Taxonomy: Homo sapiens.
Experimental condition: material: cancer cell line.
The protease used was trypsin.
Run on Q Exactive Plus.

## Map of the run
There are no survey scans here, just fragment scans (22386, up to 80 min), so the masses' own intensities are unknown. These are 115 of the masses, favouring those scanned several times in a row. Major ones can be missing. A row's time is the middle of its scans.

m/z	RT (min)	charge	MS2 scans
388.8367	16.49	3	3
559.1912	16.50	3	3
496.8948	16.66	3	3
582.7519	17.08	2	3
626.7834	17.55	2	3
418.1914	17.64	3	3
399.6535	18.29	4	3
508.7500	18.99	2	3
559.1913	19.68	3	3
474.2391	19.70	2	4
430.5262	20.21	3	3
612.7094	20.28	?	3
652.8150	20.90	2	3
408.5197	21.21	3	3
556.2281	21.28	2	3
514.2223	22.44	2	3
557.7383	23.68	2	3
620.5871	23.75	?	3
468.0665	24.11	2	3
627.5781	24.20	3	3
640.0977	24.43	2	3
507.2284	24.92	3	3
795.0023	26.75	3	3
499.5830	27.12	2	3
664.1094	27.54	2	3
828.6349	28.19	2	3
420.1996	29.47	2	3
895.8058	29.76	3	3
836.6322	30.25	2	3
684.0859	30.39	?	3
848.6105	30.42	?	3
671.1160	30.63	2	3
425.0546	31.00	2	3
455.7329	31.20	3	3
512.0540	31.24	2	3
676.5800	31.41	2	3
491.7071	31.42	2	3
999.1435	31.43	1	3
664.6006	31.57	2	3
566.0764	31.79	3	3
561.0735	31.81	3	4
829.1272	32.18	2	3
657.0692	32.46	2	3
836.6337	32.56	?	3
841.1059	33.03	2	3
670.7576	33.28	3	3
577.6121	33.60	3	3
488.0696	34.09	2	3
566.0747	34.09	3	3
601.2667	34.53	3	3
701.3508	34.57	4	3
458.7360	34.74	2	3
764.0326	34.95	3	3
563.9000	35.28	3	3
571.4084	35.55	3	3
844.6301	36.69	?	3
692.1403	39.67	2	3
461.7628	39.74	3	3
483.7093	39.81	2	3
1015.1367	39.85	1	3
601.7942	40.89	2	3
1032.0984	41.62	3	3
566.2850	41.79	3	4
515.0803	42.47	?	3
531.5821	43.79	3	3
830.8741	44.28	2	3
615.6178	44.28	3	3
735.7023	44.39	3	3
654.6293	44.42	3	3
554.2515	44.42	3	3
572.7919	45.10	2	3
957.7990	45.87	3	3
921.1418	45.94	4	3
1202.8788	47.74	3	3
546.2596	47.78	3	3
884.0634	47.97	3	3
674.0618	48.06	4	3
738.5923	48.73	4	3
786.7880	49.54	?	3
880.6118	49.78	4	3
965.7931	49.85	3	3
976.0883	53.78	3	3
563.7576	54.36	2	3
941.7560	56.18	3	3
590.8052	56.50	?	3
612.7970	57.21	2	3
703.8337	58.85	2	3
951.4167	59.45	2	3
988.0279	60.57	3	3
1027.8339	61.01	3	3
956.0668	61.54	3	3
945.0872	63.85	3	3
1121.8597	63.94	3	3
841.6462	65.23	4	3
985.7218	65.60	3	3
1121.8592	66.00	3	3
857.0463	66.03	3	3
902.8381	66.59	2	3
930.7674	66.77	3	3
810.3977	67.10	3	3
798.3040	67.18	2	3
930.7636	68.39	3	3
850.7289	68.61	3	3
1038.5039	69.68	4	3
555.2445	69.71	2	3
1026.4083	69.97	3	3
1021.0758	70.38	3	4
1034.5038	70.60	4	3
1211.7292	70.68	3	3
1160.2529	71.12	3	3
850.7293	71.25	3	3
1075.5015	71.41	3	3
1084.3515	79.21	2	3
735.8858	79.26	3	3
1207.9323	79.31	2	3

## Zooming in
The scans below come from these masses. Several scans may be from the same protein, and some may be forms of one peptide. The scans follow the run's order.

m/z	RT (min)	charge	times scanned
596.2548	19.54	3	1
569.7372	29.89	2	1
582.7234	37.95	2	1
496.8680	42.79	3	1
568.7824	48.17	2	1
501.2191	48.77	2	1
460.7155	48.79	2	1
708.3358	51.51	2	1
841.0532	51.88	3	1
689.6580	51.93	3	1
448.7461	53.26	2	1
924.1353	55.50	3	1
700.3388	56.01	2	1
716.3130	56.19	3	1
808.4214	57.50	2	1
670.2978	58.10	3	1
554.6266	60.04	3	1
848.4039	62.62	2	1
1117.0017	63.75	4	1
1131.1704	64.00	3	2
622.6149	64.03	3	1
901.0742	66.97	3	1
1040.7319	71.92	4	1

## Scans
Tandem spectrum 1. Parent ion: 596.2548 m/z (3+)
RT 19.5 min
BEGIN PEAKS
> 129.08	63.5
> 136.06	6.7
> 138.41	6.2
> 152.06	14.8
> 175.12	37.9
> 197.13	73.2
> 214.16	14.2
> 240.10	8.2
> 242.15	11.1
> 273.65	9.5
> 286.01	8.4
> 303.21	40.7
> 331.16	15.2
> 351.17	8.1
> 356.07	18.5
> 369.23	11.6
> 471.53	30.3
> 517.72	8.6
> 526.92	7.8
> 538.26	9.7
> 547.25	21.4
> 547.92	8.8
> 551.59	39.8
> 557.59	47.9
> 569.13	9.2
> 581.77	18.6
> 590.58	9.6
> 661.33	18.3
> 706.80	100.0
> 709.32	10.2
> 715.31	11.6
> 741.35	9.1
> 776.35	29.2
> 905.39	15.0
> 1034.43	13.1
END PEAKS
Call: QIS(+79.97)SEKEEDDNEKR, low; else QISS(+79.97)EKEEDDNEKR, low
The site of the modification is ambiguous.
From: Protein CDV3 homolog (CDV3, Q9UKY7)
Interpreted peaks (best match): {"175.12": "y1", "214.16": "a2", "242.15": "b2", "273.65": "y4++", "303.21": "y2", "331.16": "y5++", "517.72": "y8++", "581.77": "y9++", "590.58": "prec-NH3+++", "661.33": "y5", "776.35": "y6", "905.39": "y7", "1034.43": "y8"}

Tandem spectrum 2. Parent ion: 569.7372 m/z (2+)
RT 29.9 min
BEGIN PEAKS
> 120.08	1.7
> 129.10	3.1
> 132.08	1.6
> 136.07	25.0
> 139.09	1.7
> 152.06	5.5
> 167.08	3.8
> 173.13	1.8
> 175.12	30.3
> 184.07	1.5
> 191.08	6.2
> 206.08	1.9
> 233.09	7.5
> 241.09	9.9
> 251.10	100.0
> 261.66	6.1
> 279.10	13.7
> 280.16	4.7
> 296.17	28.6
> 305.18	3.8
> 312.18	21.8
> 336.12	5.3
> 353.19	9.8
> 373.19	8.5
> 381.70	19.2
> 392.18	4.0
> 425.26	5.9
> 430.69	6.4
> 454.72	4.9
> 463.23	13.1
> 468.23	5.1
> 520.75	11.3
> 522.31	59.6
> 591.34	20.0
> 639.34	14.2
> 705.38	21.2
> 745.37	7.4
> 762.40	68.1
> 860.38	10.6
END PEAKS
Call: DYGNS(+79.97)PLHR, high
From: Polypyrimidine tract-binding protein 1 (PTBP1, P26599)
Interpreted peaks: {"175.12": "y1", "251.10": "a2", "261.66": "y4++", "279.10": "b2", "296.17": "y5-H3PO4++", "312.18": "y2", "336.12": "b3", "353.19": "y6-H3PO4++", "381.70": "y7-H3PO4++", "425.26": "y3", "430.69": "y7++", "463.23": "y8-H3PO4++", "520.75": "prec-H3PO4++", "522.31": "y4", "591.34": "y5-H3PO4", "705.38": "y6-H3PO4", "762.40": "y7-H3PO4", "860.38": "y7"}

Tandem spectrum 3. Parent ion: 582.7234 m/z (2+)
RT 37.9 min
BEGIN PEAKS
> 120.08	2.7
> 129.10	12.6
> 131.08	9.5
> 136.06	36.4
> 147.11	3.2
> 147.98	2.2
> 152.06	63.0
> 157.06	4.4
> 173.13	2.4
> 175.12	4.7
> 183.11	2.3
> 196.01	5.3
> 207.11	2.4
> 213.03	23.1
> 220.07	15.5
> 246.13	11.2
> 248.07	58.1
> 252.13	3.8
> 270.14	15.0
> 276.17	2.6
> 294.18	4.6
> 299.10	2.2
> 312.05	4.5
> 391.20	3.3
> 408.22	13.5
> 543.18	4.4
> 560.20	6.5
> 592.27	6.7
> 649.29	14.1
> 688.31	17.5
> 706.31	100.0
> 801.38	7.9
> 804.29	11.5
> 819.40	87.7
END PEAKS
Call: SC(+57.02)LGGS(+79.97)DNFK, high
From: Prostaglandin E synthase 3 (PTGES3, Q15185)
Interpreted peaks: {"120.08": "imm F", "129.10": "y1-H2O", "147.11": "y1", "220.07": "a2", "248.07": "b2", "276.17": "y2-H2O", "294.18": "y2", "391.20": "y3-NH3", "408.22": "y3", "592.27": "y5-H3PO4", "649.29": "y6-H3PO4", "706.31": "y7-H3PO4", "804.29": "y7", "819.40": "y8-H3PO4"}

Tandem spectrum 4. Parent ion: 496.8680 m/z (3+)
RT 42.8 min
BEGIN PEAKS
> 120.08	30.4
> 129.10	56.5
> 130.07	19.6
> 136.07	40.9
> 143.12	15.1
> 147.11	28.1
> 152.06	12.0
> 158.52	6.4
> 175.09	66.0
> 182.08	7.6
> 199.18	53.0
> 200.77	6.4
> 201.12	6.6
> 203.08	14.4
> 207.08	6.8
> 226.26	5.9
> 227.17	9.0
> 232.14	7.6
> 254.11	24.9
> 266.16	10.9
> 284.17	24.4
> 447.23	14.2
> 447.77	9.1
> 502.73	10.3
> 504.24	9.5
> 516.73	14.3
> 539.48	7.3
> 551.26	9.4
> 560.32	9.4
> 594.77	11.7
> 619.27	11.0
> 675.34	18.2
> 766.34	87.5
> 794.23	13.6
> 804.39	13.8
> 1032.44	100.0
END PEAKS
Call: MASPS(+79.97)MEDLYHK, fairly high; else MAS(+79.97)PSMEDLYHK, very low
The site of the modification is ambiguous.
From: Cell division cycle and apoptosis regulator protein 1 (CCAR1, Q8IX12)
Interpreted peaks (best match): {"129.10": "y1-H2O", "147.11": "y1", "175.09": "a2", "203.08": "b2", "266.16": "y2-H2O", "284.17": "y2", "447.23": "y3", "502.73": "y8-H3PO4++", "551.26": "y9-H3PO4++", "560.32": "y4", "594.77": "y10-H3PO4++", "675.34": "y5", "804.39": "y6"}

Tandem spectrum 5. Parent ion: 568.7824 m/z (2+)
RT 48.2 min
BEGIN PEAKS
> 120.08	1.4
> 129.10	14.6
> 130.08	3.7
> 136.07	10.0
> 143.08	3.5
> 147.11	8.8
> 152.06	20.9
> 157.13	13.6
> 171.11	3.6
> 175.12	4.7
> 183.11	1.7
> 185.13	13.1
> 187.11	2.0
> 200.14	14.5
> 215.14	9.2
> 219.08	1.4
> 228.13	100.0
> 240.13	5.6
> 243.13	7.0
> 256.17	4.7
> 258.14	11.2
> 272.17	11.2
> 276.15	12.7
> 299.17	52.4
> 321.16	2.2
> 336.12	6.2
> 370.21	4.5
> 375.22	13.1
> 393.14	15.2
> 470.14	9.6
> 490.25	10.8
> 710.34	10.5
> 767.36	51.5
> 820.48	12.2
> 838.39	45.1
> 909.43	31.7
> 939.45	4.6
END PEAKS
Call: (+43.01)-ALAAGGYDVEK, fairly high
From: Histone H1.5 (H1-5, P16401)
Interpreted peaks: {"129.10": "y1-H2O", "130.08": "y1-NH3", "143.08": "internal-AA", "147.11": "y1", "157.13": "internal-LA-CO", "185.13": "internal-LA", "200.14": "a2", "228.13": "b2", "256.17": "internal-LAA", "258.14": "y2-H2O", "276.15": "y2", "299.17": "b3", "336.12": "internal-GYD", "370.21": "b4", "375.22": "y3", "393.14": "internal-GGYD", "490.25": "y4", "710.34": "y6", "767.36": "y7", "838.39": "y8", "909.43": "y9"}

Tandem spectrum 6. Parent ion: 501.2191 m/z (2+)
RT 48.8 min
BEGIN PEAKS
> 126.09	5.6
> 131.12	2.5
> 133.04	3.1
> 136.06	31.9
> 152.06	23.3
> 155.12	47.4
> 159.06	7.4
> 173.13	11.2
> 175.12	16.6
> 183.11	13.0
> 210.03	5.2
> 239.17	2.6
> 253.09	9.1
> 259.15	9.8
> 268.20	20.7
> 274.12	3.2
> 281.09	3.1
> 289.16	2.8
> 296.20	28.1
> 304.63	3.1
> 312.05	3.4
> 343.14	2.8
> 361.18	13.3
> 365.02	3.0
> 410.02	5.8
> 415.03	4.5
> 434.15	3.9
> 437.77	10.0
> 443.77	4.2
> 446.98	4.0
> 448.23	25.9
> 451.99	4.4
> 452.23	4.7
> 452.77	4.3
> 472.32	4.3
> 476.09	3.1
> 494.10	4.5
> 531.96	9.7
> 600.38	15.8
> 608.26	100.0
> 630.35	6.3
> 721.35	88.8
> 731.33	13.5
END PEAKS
Call: S(+79.97)ILC(+57.02)C(+57.02)LR, fairly high
From: Prostaglandin E synthase 3 (PTGES3, Q15185)
Interpreted peaks: {"133.04": "imm C(cam)", "175.12": "y1", "183.11": "b2-H3PO4", "253.09": "a2", "274.12": "internal-LC(+57.02)", "281.09": "b2", "296.20": "b3-H3PO4", "304.63": "y4++", "361.18": "y5++", "434.15": "internal-LC(+57.02)C(+57.02)", "448.23": "y3", "452.23": "prec-H3PO4++", "608.26": "y4", "721.35": "y5"}

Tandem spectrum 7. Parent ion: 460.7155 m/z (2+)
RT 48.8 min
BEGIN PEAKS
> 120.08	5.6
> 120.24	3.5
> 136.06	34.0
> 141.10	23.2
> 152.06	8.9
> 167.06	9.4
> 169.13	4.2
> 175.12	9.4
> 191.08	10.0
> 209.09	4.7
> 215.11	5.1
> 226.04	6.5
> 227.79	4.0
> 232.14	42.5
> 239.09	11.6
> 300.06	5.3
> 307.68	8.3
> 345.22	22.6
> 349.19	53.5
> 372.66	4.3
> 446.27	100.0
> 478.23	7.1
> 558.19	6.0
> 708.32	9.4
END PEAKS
Call: (-17.03)-QPS(+79.97)VTIGR, high
From: Forkhead box protein K1 (FOXK1, P85037)
Interpreted peaks: {"175.12": "y1", "191.08": "b2-H2O", "209.09": "b2", "215.11": "y2-NH3", "232.14": "y2", "307.68": "y6-H3PO4++", "345.22": "y3", "446.27": "y4", "478.23": "b5-H3PO4", "558.19": "b5-H2O"}

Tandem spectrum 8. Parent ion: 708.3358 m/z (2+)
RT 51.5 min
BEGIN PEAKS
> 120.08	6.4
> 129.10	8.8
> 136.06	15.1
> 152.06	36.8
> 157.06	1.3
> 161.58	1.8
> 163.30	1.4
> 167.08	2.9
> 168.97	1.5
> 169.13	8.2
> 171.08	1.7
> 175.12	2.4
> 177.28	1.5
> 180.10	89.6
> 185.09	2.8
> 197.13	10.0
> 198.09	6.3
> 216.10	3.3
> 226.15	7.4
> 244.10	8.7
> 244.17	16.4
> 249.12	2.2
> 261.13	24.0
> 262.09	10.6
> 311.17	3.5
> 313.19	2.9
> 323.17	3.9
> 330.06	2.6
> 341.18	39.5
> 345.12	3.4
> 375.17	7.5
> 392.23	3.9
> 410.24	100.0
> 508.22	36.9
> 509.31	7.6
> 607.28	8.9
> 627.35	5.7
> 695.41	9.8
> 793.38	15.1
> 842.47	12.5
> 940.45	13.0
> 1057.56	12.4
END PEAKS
Call: IM(+15.99)NTFSVVPS(+79.97)PK, high
From: Tubulin beta chain (TUBB, P07437) (or a close relative)
Interpreted peaks: {"120.08": "imm F", "129.10": "y1-H2O", "197.13": "b2-CH4SO", "198.09": "internal-NT-H2O", "216.10": "internal-NT", "226.15": "y2-H2O", "244.17": "y2", "249.12": "internal-TF", "261.13": "b2", "262.09": "internal-M(+15.99)N", "311.17": "b3-CH4SO", "313.19": "y3-H3PO4", "375.17": "b3", "410.24": "y4-H3PO4", "508.22": "y4", "509.31": "y5-H3PO4", "607.28": "y5", "695.41": "y7-H3PO4", "793.38": "y7", "842.47": "y8-H3PO4", "940.45": "y8", "1057.56": "y10-H3PO4"}

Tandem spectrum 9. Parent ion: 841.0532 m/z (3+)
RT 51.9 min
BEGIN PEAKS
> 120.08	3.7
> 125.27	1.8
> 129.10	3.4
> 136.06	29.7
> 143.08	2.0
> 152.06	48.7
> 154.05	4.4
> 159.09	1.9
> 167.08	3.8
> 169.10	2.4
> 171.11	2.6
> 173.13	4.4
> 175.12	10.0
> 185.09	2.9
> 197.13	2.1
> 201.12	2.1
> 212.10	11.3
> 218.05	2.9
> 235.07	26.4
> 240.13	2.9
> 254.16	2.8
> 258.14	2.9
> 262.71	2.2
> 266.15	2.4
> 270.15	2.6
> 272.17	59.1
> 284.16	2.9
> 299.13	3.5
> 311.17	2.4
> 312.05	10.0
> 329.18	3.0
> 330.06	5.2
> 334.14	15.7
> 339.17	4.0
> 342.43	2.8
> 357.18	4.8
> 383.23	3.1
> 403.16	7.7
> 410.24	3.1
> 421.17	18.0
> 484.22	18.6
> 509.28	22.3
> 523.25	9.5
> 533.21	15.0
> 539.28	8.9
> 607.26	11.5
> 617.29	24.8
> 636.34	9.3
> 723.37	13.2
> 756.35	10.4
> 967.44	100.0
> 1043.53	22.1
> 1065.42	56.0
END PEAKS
Call: SM(+15.99)VSPVPSPTGTISVPNSC(+57.02)PAS(+79.97)PR, fairly high
From: Forkhead box protein K1 (FOXK1, P85037)
Interpreted peaks: {"167.08": "internal-SP-H2O", "169.10": "internal-PA", "173.13": "internal-IS-CO", "175.12": "y1", "185.09": "internal-SP", "197.13": "internal-PV", "201.12": "internal-IS", "212.10": "internal-PN", "235.07": "b2", "270.15": "b3-CH4SO", "272.17": "y2", "284.16": "internal-VSP", "299.13": "internal-PNS", "311.17": "internal-VPN", "334.14": "b3", "357.18": "b4-CH4SO", "403.16": "b4-H2O", "421.17": "b4", "484.22": "y9-H3PO4++", "509.28": "y5-H3PO4", "533.21": "y9++", "607.26": "y5", "617.29": "b6", "756.35": "y7-H3PO4", "967.44": "y9-H3PO4", "1065.42": "y9"}

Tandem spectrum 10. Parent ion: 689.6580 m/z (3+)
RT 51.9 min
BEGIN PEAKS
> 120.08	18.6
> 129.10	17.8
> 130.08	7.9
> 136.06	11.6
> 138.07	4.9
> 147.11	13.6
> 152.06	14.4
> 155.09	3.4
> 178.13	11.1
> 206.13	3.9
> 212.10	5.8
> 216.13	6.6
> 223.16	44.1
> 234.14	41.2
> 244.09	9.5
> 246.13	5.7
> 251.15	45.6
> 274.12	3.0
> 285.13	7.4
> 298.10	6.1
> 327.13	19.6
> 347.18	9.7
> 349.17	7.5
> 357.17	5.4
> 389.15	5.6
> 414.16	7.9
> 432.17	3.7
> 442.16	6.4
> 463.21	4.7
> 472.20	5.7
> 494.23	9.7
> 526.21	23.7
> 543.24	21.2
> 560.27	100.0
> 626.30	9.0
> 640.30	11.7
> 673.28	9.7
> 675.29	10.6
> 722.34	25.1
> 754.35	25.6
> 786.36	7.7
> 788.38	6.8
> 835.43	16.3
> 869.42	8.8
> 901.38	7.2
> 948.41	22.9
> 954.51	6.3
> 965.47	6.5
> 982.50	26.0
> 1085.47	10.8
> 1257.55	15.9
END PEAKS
Call: HLNEIDLFHC(+57.02)IDPNDSK, high
From: Prostaglandin E synthase 3 (PTGES3, Q15185)
Interpreted peaks: {"120.08": "imm F", "129.10": "y1-H2O", "130.08": "y1-NH3", "147.11": "y1", "212.10": "internal-PN", "216.13": "y2-H2O", "223.16": "a2", "234.14": "y2", "244.09": "internal-NE", "246.13": "internal-C(+57.02)I-CO", "251.15": "b2", "274.12": "internal-C(+57.02)I", "285.13": "internal-FH", "298.10": "internal-HC(+57.02)", "327.13": "internal-DPN", "347.18": "b3-H2O", "349.17": "y3", "357.17": "internal-LNE", "389.15": "internal-C(+57.02)ID", "414.16": "internal-PNDS", "442.16": "internal-DPND", "463.21": "y4", "472.20": "internal-NEID", "494.23": "b4", "526.21": "internal-HC(+57.02)ID", "543.24": "y9++", "560.27": "y5", "640.30": "b10++", "675.29": "y6", "722.34": "b6", "754.35": "b12++", "788.38": "y7", "835.43": "b7", "948.41": "y8", "954.51": "a8", "982.50": "b8", "1085.47": "y9"}

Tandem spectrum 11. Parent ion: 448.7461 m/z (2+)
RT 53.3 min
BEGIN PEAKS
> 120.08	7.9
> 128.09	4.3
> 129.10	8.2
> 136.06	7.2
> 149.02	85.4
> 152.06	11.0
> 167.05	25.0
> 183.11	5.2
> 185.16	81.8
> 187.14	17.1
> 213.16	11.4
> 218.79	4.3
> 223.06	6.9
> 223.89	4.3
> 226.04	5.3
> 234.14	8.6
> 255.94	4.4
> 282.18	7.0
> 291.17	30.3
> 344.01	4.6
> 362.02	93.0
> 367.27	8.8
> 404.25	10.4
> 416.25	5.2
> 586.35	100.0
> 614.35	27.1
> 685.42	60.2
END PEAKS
Call: LVS(+79.97)LIGSK, high
From: Proteasome subunit alpha type-1 (PSMA1, P25786)
Interpreted peaks: {"129.10": "y1-H2O", "185.16": "a2", "213.16": "b2", "234.14": "y2", "282.18": "b3-H3PO4", "291.17": "y3", "404.25": "y4", "586.35": "y6-H3PO4", "685.42": "y7-H3PO4"}

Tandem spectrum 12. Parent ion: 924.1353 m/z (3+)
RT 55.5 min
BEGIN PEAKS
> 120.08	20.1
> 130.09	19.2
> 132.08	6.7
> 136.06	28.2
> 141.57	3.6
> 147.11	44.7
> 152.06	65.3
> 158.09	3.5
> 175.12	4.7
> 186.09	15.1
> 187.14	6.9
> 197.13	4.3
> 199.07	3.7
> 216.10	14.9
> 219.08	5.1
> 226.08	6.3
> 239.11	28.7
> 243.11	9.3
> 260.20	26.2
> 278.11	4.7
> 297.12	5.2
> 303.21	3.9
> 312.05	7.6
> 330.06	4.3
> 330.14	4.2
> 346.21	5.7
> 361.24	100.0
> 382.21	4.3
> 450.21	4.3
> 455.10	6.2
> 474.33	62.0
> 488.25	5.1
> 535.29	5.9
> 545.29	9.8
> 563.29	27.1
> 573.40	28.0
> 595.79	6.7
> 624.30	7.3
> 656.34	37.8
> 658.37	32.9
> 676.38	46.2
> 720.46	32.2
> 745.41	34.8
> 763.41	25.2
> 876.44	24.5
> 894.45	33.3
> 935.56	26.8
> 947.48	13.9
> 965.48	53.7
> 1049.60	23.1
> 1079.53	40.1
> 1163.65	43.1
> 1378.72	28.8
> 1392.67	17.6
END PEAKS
Call: HTGPGLLSMANQGQNTNNSQFVITLK, high
From: E3 SUMO-protein ligase RanBP2 (RANBP2, P49792)
Interpreted peaks: {"120.08": "imm F", "130.09": "y1-NH3", "147.11": "y1", "158.09": "internal-AN-CO", "186.09": "internal-AN", "216.10": "internal-NT", "219.08": "internal-SM", "239.11": "b2", "243.11": "internal-NQ", "260.20": "y2", "361.24": "y3", "382.21": "b8++", "450.21": "b5", "474.33": "y4", "545.29": "b6-H2O", "563.29": "b6", "573.40": "y5", "595.79": "b12-NH3++", "624.30": "b13-NH3++", "658.37": "b7-H2O", "676.38": "b7", "720.46": "y6", "745.41": "b8-H2O", "763.41": "b8", "876.44": "b9-H2O", "894.45": "b9", "935.56": "y8", "947.48": "b10-H2O", "965.48": "b10", "1049.60": "y9", "1079.53": "b11", "1163.65": "y10", "1378.72": "y12", "1392.67": "b14"}

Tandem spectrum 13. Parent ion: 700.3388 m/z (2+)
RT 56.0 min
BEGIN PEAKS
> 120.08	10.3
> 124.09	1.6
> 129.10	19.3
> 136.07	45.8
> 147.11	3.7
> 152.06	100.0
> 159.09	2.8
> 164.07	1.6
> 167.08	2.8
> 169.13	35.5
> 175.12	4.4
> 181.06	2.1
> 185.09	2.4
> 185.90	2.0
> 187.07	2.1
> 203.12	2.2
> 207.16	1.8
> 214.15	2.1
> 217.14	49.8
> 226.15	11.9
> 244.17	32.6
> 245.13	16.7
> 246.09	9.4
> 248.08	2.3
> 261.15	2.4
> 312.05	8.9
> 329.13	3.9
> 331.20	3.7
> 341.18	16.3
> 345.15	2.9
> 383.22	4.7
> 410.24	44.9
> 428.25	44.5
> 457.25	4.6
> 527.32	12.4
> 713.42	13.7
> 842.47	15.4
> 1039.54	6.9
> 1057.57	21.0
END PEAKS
Call: IMNT(+79.97)FSVVPSPK, medium; else IMNTFS(+79.97)VVPSPK, very low
The site of the modification is ambiguous.
From: Tubulin beta chain (TUBB, P07437) (or a close relative)
Interpreted peaks (best match): {"120.08": "imm F", "129.10": "y1-H2O", "147.11": "y1", "167.08": "internal-PS-H2O", "185.09": "internal-PS", "217.14": "a2", "244.17": "y2", "245.13": "b2", "246.09": "internal-MN", "331.20": "y3", "410.24": "y4-H2O", "428.25": "y4", "527.32": "y5", "713.42": "y7", "842.47": "y8-H2O", "1057.57": "y10-H3PO4"}

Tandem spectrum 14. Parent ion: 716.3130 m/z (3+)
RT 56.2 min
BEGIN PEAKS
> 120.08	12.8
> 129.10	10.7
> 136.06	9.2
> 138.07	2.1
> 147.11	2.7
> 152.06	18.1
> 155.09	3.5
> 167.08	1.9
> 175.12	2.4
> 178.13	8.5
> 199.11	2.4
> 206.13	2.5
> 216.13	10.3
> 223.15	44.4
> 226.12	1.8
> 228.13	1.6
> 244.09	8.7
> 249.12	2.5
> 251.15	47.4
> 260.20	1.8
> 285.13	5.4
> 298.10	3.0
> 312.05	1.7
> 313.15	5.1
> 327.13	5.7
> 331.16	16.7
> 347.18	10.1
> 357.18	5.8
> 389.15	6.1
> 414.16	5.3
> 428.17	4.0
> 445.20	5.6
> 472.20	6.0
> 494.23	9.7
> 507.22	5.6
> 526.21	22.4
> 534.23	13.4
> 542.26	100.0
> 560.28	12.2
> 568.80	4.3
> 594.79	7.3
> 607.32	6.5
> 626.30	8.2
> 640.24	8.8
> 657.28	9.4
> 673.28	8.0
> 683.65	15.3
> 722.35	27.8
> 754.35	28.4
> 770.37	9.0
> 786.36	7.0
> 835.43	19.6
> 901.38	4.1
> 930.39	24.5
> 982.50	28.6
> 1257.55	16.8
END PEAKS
Relative to scan 10, this peptide measures about 79.97 Da heavier. Shared peaks include that scan's b2, b4, b6, b7, b8, b12++ and y1. Moved by the same mass: that scan's y5 to 640.24.
Call: HLNEIDLFHC(+57.02)IDPNDS(+79.97)K, high
From: Prostaglandin E synthase 3 (PTGES3, Q15185)
Interpreted peaks: {"120.08": "imm F", "129.10": "y1-H2O", "147.11": "y1", "216.13": "y2-H3PO4", "223.15": "a2", "228.13": "internal-LN", "244.09": "internal-NE", "251.15": "b2", "285.13": "internal-FH", "298.10": "internal-HC(+57.02)", "327.13": "internal-DPN", "331.16": "y3-H3PO4", "347.18": "b3-H2O", "357.18": "internal-LNE", "389.15": "internal-C(+57.02)ID", "445.20": "y4-H3PO4", "472.20": "internal-NEID", "494.23": "b4", "526.21": "internal-HC(+57.02)ID", "534.23": "y9-H3PO4++", "542.26": "y5-H3PO4", "560.28": "b9++", "607.32": "b5", "640.24": "y5", "657.28": "y6-H3PO4", "683.65": "prec-H3PO4+++", "722.35": "b6", "754.35": "b12++", "770.37": "y7-H3PO4", "835.43": "b7", "930.39": "y8-H3PO4", "982.50": "b8"}

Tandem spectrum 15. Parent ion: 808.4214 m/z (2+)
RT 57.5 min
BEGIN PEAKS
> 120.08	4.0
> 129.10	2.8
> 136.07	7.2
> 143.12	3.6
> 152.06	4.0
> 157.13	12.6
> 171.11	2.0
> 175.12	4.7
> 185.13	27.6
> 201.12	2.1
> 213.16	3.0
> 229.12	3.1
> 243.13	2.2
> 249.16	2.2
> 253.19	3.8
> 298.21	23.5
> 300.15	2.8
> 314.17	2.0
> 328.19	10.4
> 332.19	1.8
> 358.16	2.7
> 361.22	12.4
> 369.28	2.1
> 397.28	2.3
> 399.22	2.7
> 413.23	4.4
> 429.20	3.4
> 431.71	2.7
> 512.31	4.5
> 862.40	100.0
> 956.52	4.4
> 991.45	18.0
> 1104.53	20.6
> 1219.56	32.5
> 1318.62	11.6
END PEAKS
Call: AILVDLEPGTMDSVR, high
From: Tubulin beta chain (TUBB, P07437) (or a close relative)
Interpreted peaks: {"157.13": "a2", "175.12": "y1", "185.13": "b2", "201.12": "internal-DL-CO", "213.16": "internal-LV", "229.12": "internal-DL", "243.13": "internal-LE", "298.21": "b3", "328.19": "internal-LVD", "358.16": "internal-DLE", "361.22": "y3", "369.28": "a4", "397.28": "b4", "431.71": "y8++", "512.31": "b5", "862.40": "y8", "991.45": "y9", "1104.53": "y10", "1219.56": "y11", "1318.62": "y12"}

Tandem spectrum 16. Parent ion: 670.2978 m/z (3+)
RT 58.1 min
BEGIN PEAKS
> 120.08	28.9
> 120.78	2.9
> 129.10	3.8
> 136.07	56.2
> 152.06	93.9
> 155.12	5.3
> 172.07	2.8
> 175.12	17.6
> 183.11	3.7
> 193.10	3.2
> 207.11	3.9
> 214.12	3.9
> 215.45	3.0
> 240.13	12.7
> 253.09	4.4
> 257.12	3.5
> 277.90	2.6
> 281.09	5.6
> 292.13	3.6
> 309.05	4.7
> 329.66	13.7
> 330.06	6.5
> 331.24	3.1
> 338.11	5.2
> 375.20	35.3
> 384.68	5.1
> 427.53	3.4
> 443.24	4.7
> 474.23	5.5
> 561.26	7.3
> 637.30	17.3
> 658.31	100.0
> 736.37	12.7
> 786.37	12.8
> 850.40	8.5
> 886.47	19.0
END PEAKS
Call: S(+79.97)LGYAYVNFQQPADAER, high
From: Polyadenylate-binding protein 1 (PABPC1, P11940) (or a close relative)
Interpreted peaks: {"120.08": "imm F", "175.12": "y1", "183.11": "b2-H3PO4", "214.12": "internal-VN", "240.13": "b3-H3PO4", "253.09": "a2", "257.12": "internal-QQ", "281.09": "b2", "292.13": "internal-GYA", "329.66": "y6++", "338.11": "b3", "375.20": "y3", "384.68": "y7-H2O++", "474.23": "b5-H3PO4", "561.26": "y5", "637.30": "b6-H3PO4", "658.31": "y6", "736.37": "b7-H3PO4", "786.37": "y7", "850.40": "b8-H3PO4"}

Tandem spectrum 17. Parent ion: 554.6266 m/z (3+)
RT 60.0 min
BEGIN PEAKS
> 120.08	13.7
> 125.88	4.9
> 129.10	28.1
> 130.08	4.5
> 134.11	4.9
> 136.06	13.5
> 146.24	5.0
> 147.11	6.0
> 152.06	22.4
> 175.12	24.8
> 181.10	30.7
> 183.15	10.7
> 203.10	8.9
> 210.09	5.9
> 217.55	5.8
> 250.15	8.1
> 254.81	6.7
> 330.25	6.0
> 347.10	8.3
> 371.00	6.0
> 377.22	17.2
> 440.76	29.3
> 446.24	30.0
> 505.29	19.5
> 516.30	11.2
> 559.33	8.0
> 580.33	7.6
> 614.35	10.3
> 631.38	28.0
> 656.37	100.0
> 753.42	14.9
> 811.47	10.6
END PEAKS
Call: KFELLPT(+79.97)PPLSPSR, high
From: Myc proto-oncogene protein (MYC, P01106) (or a close relative)
Interpreted peaks: {"120.08": "imm F", "175.12": "y1", "377.22": "y7++", "446.24": "y4", "580.33": "y11-H3PO4++", "614.35": "b5-NH3", "631.38": "b5", "656.37": "y6", "753.42": "y7", "811.47": "b7-H3PO4"}

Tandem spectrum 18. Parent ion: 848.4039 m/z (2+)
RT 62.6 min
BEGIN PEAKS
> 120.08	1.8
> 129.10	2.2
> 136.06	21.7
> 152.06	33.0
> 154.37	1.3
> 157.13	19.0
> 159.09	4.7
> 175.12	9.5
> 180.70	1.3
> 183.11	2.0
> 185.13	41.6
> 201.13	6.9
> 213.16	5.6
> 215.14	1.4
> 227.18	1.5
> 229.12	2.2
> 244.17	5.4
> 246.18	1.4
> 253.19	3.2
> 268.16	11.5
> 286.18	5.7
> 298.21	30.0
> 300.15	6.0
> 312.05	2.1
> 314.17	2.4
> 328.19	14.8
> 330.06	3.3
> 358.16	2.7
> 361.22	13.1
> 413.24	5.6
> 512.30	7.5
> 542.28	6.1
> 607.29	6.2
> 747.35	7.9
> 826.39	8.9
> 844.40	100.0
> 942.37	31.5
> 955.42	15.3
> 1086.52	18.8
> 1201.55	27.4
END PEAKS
Compared with scan 15, this peptide measures about 79.97 Da heavier. Shared peaks include that scan's b2, b3, b5, y1 and y3. Moved by the same mass: that scan's y8 to 942.37.
Call: AILVDLEPGT(+79.97)MDSVR, high
From: Tubulin beta chain (TUBB, P07437) (or a close relative)
Interpreted peaks: {"157.13": "a2", "175.12": "y1", "185.13": "b2", "201.13": "internal-DL-CO", "213.16": "internal-LV", "227.18": "internal-IL", "229.12": "internal-DL", "298.21": "b3", "328.19": "internal-LVD", "358.16": "internal-DLE", "361.22": "y3", "512.30": "b5", "607.29": "y5", "747.35": "y7-H3PO4", "844.40": "y8-H3PO4", "942.37": "y8", "1086.52": "y10-H3PO4", "1201.55": "y11-H3PO4"}

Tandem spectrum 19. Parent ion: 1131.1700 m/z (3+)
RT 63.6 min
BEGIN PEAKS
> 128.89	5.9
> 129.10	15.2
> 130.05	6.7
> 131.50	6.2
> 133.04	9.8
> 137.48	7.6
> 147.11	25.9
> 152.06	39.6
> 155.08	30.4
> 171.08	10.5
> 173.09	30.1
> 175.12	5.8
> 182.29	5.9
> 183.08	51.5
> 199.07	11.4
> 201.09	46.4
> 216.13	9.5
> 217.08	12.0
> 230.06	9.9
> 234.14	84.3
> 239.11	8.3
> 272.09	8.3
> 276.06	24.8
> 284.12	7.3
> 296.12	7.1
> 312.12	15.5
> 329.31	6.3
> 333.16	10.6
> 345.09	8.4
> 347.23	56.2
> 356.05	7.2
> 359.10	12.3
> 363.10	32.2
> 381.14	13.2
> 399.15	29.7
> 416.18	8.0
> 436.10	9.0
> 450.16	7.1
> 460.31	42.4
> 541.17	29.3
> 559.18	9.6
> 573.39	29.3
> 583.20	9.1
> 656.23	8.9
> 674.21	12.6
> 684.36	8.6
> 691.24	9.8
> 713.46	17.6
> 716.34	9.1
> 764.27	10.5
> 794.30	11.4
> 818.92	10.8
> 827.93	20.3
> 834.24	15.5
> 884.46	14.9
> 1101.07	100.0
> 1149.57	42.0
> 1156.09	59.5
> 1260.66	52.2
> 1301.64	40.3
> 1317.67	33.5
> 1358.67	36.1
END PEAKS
Call: EAESC(+57.02)DC(+57.02)LQGFQLTHSLGGGTGS(+79.97)GMGTLLISK, low; else EAESC(+57.02)DC(+57.02)LQGFQLTHSLGGGT(+79.97)GSGMGTLLISK, very low; else EAESC(+57.02)DC(+57.02)LQGFQLTHSLGGGTGSGMGT(+79.97)LLISK, very low; else EAESC(+57.02)DC(+57.02)LQGFQLTHSLGGGT(+79.97)GSGMGTLLLSK, very low
From: Tubulin beta chain (TUBB, P07437) (or a close relative)
Interpreted peaks (best match): {"129.10": "y1-H2O", "133.04": "imm C(cam)", "147.11": "y1", "173.09": "a2", "183.08": "b2-H2O", "199.07": "internal-ES-H2O", "201.09": "b2", "216.13": "y2-H2O", "217.08": "internal-ES", "234.14": "y2", "239.11": "internal-TH", "276.06": "internal-C(+57.02)D", "312.12": "b3-H2O", "333.16": "internal-QGF", "345.09": "internal-SC(+57.02)D-H2O", "347.23": "y3", "363.10": "internal-SC(+57.02)D", "399.15": "b4-H2O", "436.10": "internal-C(+57.02)DC(+57.02)", "460.31": "y4", "559.18": "b5-H2O", "573.39": "y5", "674.21": "b6-H2O", "713.46": "y7-H2O", "827.93": "y18-H3PO4++", "834.24": "b7-H2O", "1101.07": "y23-H3PO4++", "1260.66": "y14-H3PO4", "1317.67": "y15-H3PO4"}

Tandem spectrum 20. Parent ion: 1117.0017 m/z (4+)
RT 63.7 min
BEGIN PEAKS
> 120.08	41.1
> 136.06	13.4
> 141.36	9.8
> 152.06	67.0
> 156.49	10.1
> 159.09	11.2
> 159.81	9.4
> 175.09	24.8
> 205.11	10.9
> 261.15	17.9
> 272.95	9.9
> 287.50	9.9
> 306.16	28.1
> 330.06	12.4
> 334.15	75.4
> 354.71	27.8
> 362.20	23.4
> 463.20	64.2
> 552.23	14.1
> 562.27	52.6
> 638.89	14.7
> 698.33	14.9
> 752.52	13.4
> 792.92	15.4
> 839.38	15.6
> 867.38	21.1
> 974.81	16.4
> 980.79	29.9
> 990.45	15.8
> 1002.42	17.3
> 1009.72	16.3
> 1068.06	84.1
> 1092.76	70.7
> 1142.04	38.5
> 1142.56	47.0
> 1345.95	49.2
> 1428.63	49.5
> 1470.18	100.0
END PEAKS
Call: FWEVISDEHGIDPTGTYHGDSDLQLDRIS(+79.97)VYYNEATGGK, low; else FWEVISDEHGIDPTGTYHGDS(+79.97)DLQLDRISVYYNEATGGK, very low
The site of the modification is ambiguous.
From: Tubulin beta chain (TUBB, P07437), if the peptide is right
Interpreted peaks (best match): {"120.08": "imm F", "159.09": "imm W", "261.15": "y3", "306.16": "a2", "334.15": "b2", "362.20": "y4", "463.20": "b3", "562.27": "b4", "839.38": "y8", "1142.04": "y21-H3PO4++", "1428.63": "b12", "1470.18": "y27-H3PO4++"}

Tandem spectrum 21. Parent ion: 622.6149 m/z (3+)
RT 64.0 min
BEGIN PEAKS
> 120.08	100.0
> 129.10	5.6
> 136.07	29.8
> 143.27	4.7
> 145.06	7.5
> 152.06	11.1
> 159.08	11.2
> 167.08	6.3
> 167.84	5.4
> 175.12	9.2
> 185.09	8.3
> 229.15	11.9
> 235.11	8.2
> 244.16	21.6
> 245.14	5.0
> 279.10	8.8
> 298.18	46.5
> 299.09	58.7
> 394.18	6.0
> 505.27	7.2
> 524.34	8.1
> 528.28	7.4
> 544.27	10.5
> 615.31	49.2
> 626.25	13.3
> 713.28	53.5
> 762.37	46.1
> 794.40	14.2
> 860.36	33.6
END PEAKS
Call: SGQSALYDALFSSQS(+79.97)PK, fairly high; else SGQSALYDALFSS(+79.97)QSPK, very low
The site of the modification is ambiguous.
From: E3 SUMO-protein ligase RanBP2 (RANBP2, P49792) (or a close relative)
Interpreted peaks (best match): {"120.08": "imm F", "129.10": "y1-H2O", "145.06": "b2", "235.11": "internal-FS", "244.16": "y2", "279.10": "internal-YD", "528.28": "y5-H3PO4", "544.27": "b6", "615.31": "y6-H3PO4", "626.25": "y5", "713.28": "y6", "762.37": "y7-H3PO4", "860.36": "y7"}

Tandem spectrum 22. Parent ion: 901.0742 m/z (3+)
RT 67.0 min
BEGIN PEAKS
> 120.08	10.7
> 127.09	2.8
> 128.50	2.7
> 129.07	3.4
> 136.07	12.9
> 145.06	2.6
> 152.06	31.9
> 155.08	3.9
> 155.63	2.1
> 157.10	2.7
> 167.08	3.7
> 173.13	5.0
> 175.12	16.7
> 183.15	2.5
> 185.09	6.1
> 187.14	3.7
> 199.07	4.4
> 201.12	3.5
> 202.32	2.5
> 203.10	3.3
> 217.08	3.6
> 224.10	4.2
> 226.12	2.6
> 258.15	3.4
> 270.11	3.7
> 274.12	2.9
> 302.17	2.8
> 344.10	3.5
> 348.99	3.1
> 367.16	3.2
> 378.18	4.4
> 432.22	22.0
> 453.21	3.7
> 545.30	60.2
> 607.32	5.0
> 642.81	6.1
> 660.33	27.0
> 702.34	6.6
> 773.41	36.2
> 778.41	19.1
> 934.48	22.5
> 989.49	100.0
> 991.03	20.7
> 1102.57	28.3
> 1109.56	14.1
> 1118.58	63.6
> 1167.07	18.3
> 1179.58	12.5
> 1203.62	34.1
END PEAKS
Call: DGPPS(+79.97)ALGSRES(+79.97)LATLSELDLGAER, low; else DGPPS(+79.97)ALGS(+79.97)RESLATLSELDLGAER, very low; else DGPPSALGS(+79.97)RES(+79.97)LATLSELDLGAER, very low
The site of the modification is ambiguous.
From: RAS protein activator like-3 (RASAL3, Q86YV0)
Interpreted peaks (best match): {"127.09": "internal-GP-CO", "129.07": "internal-GA", "145.06": "a2", "155.08": "internal-GP", "173.13": "internal-LS-CO", "175.12": "y1", "199.07": "internal-SE-H2O", "201.12": "internal-LS", "217.08": "internal-SE", "258.15": "internal-LGS", "270.11": "b3", "302.17": "internal-TLS", "367.16": "b4", "432.22": "y4", "545.30": "y5", "660.33": "y6", "773.41": "y7", "989.49": "y9", "1102.57": "y10", "1203.62": "y11"}

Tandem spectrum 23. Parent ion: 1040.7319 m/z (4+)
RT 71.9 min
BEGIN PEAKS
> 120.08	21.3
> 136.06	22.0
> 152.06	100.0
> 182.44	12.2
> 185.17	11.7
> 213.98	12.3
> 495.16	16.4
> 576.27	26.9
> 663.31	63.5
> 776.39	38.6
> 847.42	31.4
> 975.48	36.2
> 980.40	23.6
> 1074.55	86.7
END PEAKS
Call: AASEQQADTSGGDS(+79.97)PKDESKPPFSYAQLIVQAISSAQDR, very low; else AASEQQADTSGGDSPKDES(+79.97)KPPFSYAQLIVQAISSAQDR, very low; else AASEQQADTS(+79.97)GGDSPKDESKPPFSYAQLIVQAISSAQDR, very low; else AASEQQADTSGGDSPKDESKPPFS(+79.97)YAQLIVQAISSAQDR, very low
The site of the modification is ambiguous.
From: Forkhead box protein K1 (FOXK1, P85037), if the peptide is right
Interpreted peaks (best match): {"120.08": "imm F", "576.27": "y5", "663.31": "y6", "776.39": "y7", "847.42": "y8", "975.48": "y9", "1074.55": "y10"}

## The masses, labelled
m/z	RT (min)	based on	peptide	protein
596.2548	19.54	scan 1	QIS(+79.97)SEKEEDDNEKR (site uncertain)	CDV3
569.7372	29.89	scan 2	DYGNS(+79.97)PLHR	PTBP1
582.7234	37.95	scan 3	SC(+57.02)LGGS(+79.97)DNFK	PTGES3
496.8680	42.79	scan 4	MASPS(+79.97)MEDLYHK (site uncertain)	CCAR1
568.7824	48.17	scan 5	(+43.01)-ALAAGGYDVEK	H1-5
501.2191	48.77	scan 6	S(+79.97)ILC(+57.02)C(+57.02)LR	PTGES3
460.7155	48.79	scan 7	(-17.03)-QPS(+79.97)VTIGR	FOXK1
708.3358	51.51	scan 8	IM(+15.99)NTFSVVPS(+79.97)PK	TUBB (or a close relative)
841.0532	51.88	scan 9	SM(+15.99)VSPVPSPTGTISVPNSC(+57.02)PAS(+79.97)PR	FOXK1
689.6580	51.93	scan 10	HLNEIDLFHC(+57.02)IDPNDSK	PTGES3
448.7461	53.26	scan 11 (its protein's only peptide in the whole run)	LVS(+79.97)LIGSK	PSMA1 (rests on one peptide)
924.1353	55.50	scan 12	HTGPGLLSMANQGQNTNNSQFVITLK	RANBP2
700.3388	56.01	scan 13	IMNT(+79.97)FSVVPSPK (site uncertain)	TUBB (or a close relative)
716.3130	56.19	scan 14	HLNEIDLFHC(+57.02)IDPNDS(+79.97)K	PTGES3
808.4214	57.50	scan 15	AILVDLEPGTMDSVR	TUBB (or a close relative)
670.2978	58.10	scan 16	S(+79.97)LGYAYVNFQQPADAER	PABPC1 (or a close relative)
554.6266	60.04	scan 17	KFELLPT(+79.97)PPLSPSR	MYC (or a close relative)
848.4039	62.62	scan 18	AILVDLEPGT(+79.97)MDSVR	TUBB (or a close relative)
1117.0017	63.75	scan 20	FWEVISDEHGIDPTGTYHGDSDLQLDRIS(+79.97)VYYNEATGGK (only a guess)	TUBB, if the peptide is right
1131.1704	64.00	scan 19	EAESC(+57.02)DC(+57.02)LQGFQLTHSLGGGTGS(+79.97)GMGTLLISK (site uncertain)	TUBB (or a close relative)
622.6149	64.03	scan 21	SGQSALYDALFSSQS(+79.97)PK (site uncertain)	RANBP2 (or a close relative)
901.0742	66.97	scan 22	DGPPS(+79.97)ALGSRES(+79.97)LATLSELDLGAER (site uncertain)	RASAL3
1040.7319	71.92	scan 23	AASEQQADTSGGDS(+79.97)PKDESKPPFSYAQLIVQAISSAQDR (only a guess)	FOXK1, if the peptide is right

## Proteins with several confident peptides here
- Scans 3, 6, 10 and 14: 3 peptides of Prostaglandin E synthase 3 (PTGES3, Q15185). These scans cover residues 39-65 and 72-78 of its 160 residues.
- Scans 7 and 9: 2 peptides of Forkhead box protein K1 (FOXK1, P85037). These scans cover residues 120-127 and 236-259 of its 733 residues. Scan 23 may belong here too.
- Scans 8, 13, 15, 18 and 19: 3 peptides of Tubulin beta chain (TUBB, P07437). These scans cover residues 63-77, 123-154 and 163-174 of its 444 residues. Each could also come from a close relative. Scan 20 may belong here too.
- Scans 12 and 21: 2 peptides of E3 SUMO-protein ligase RanBP2 (RANBP2, P49792). These scans cover residues 380-396 and 3152-3177 of its 3224 residues. 1 of the peptides could also come from a close relative.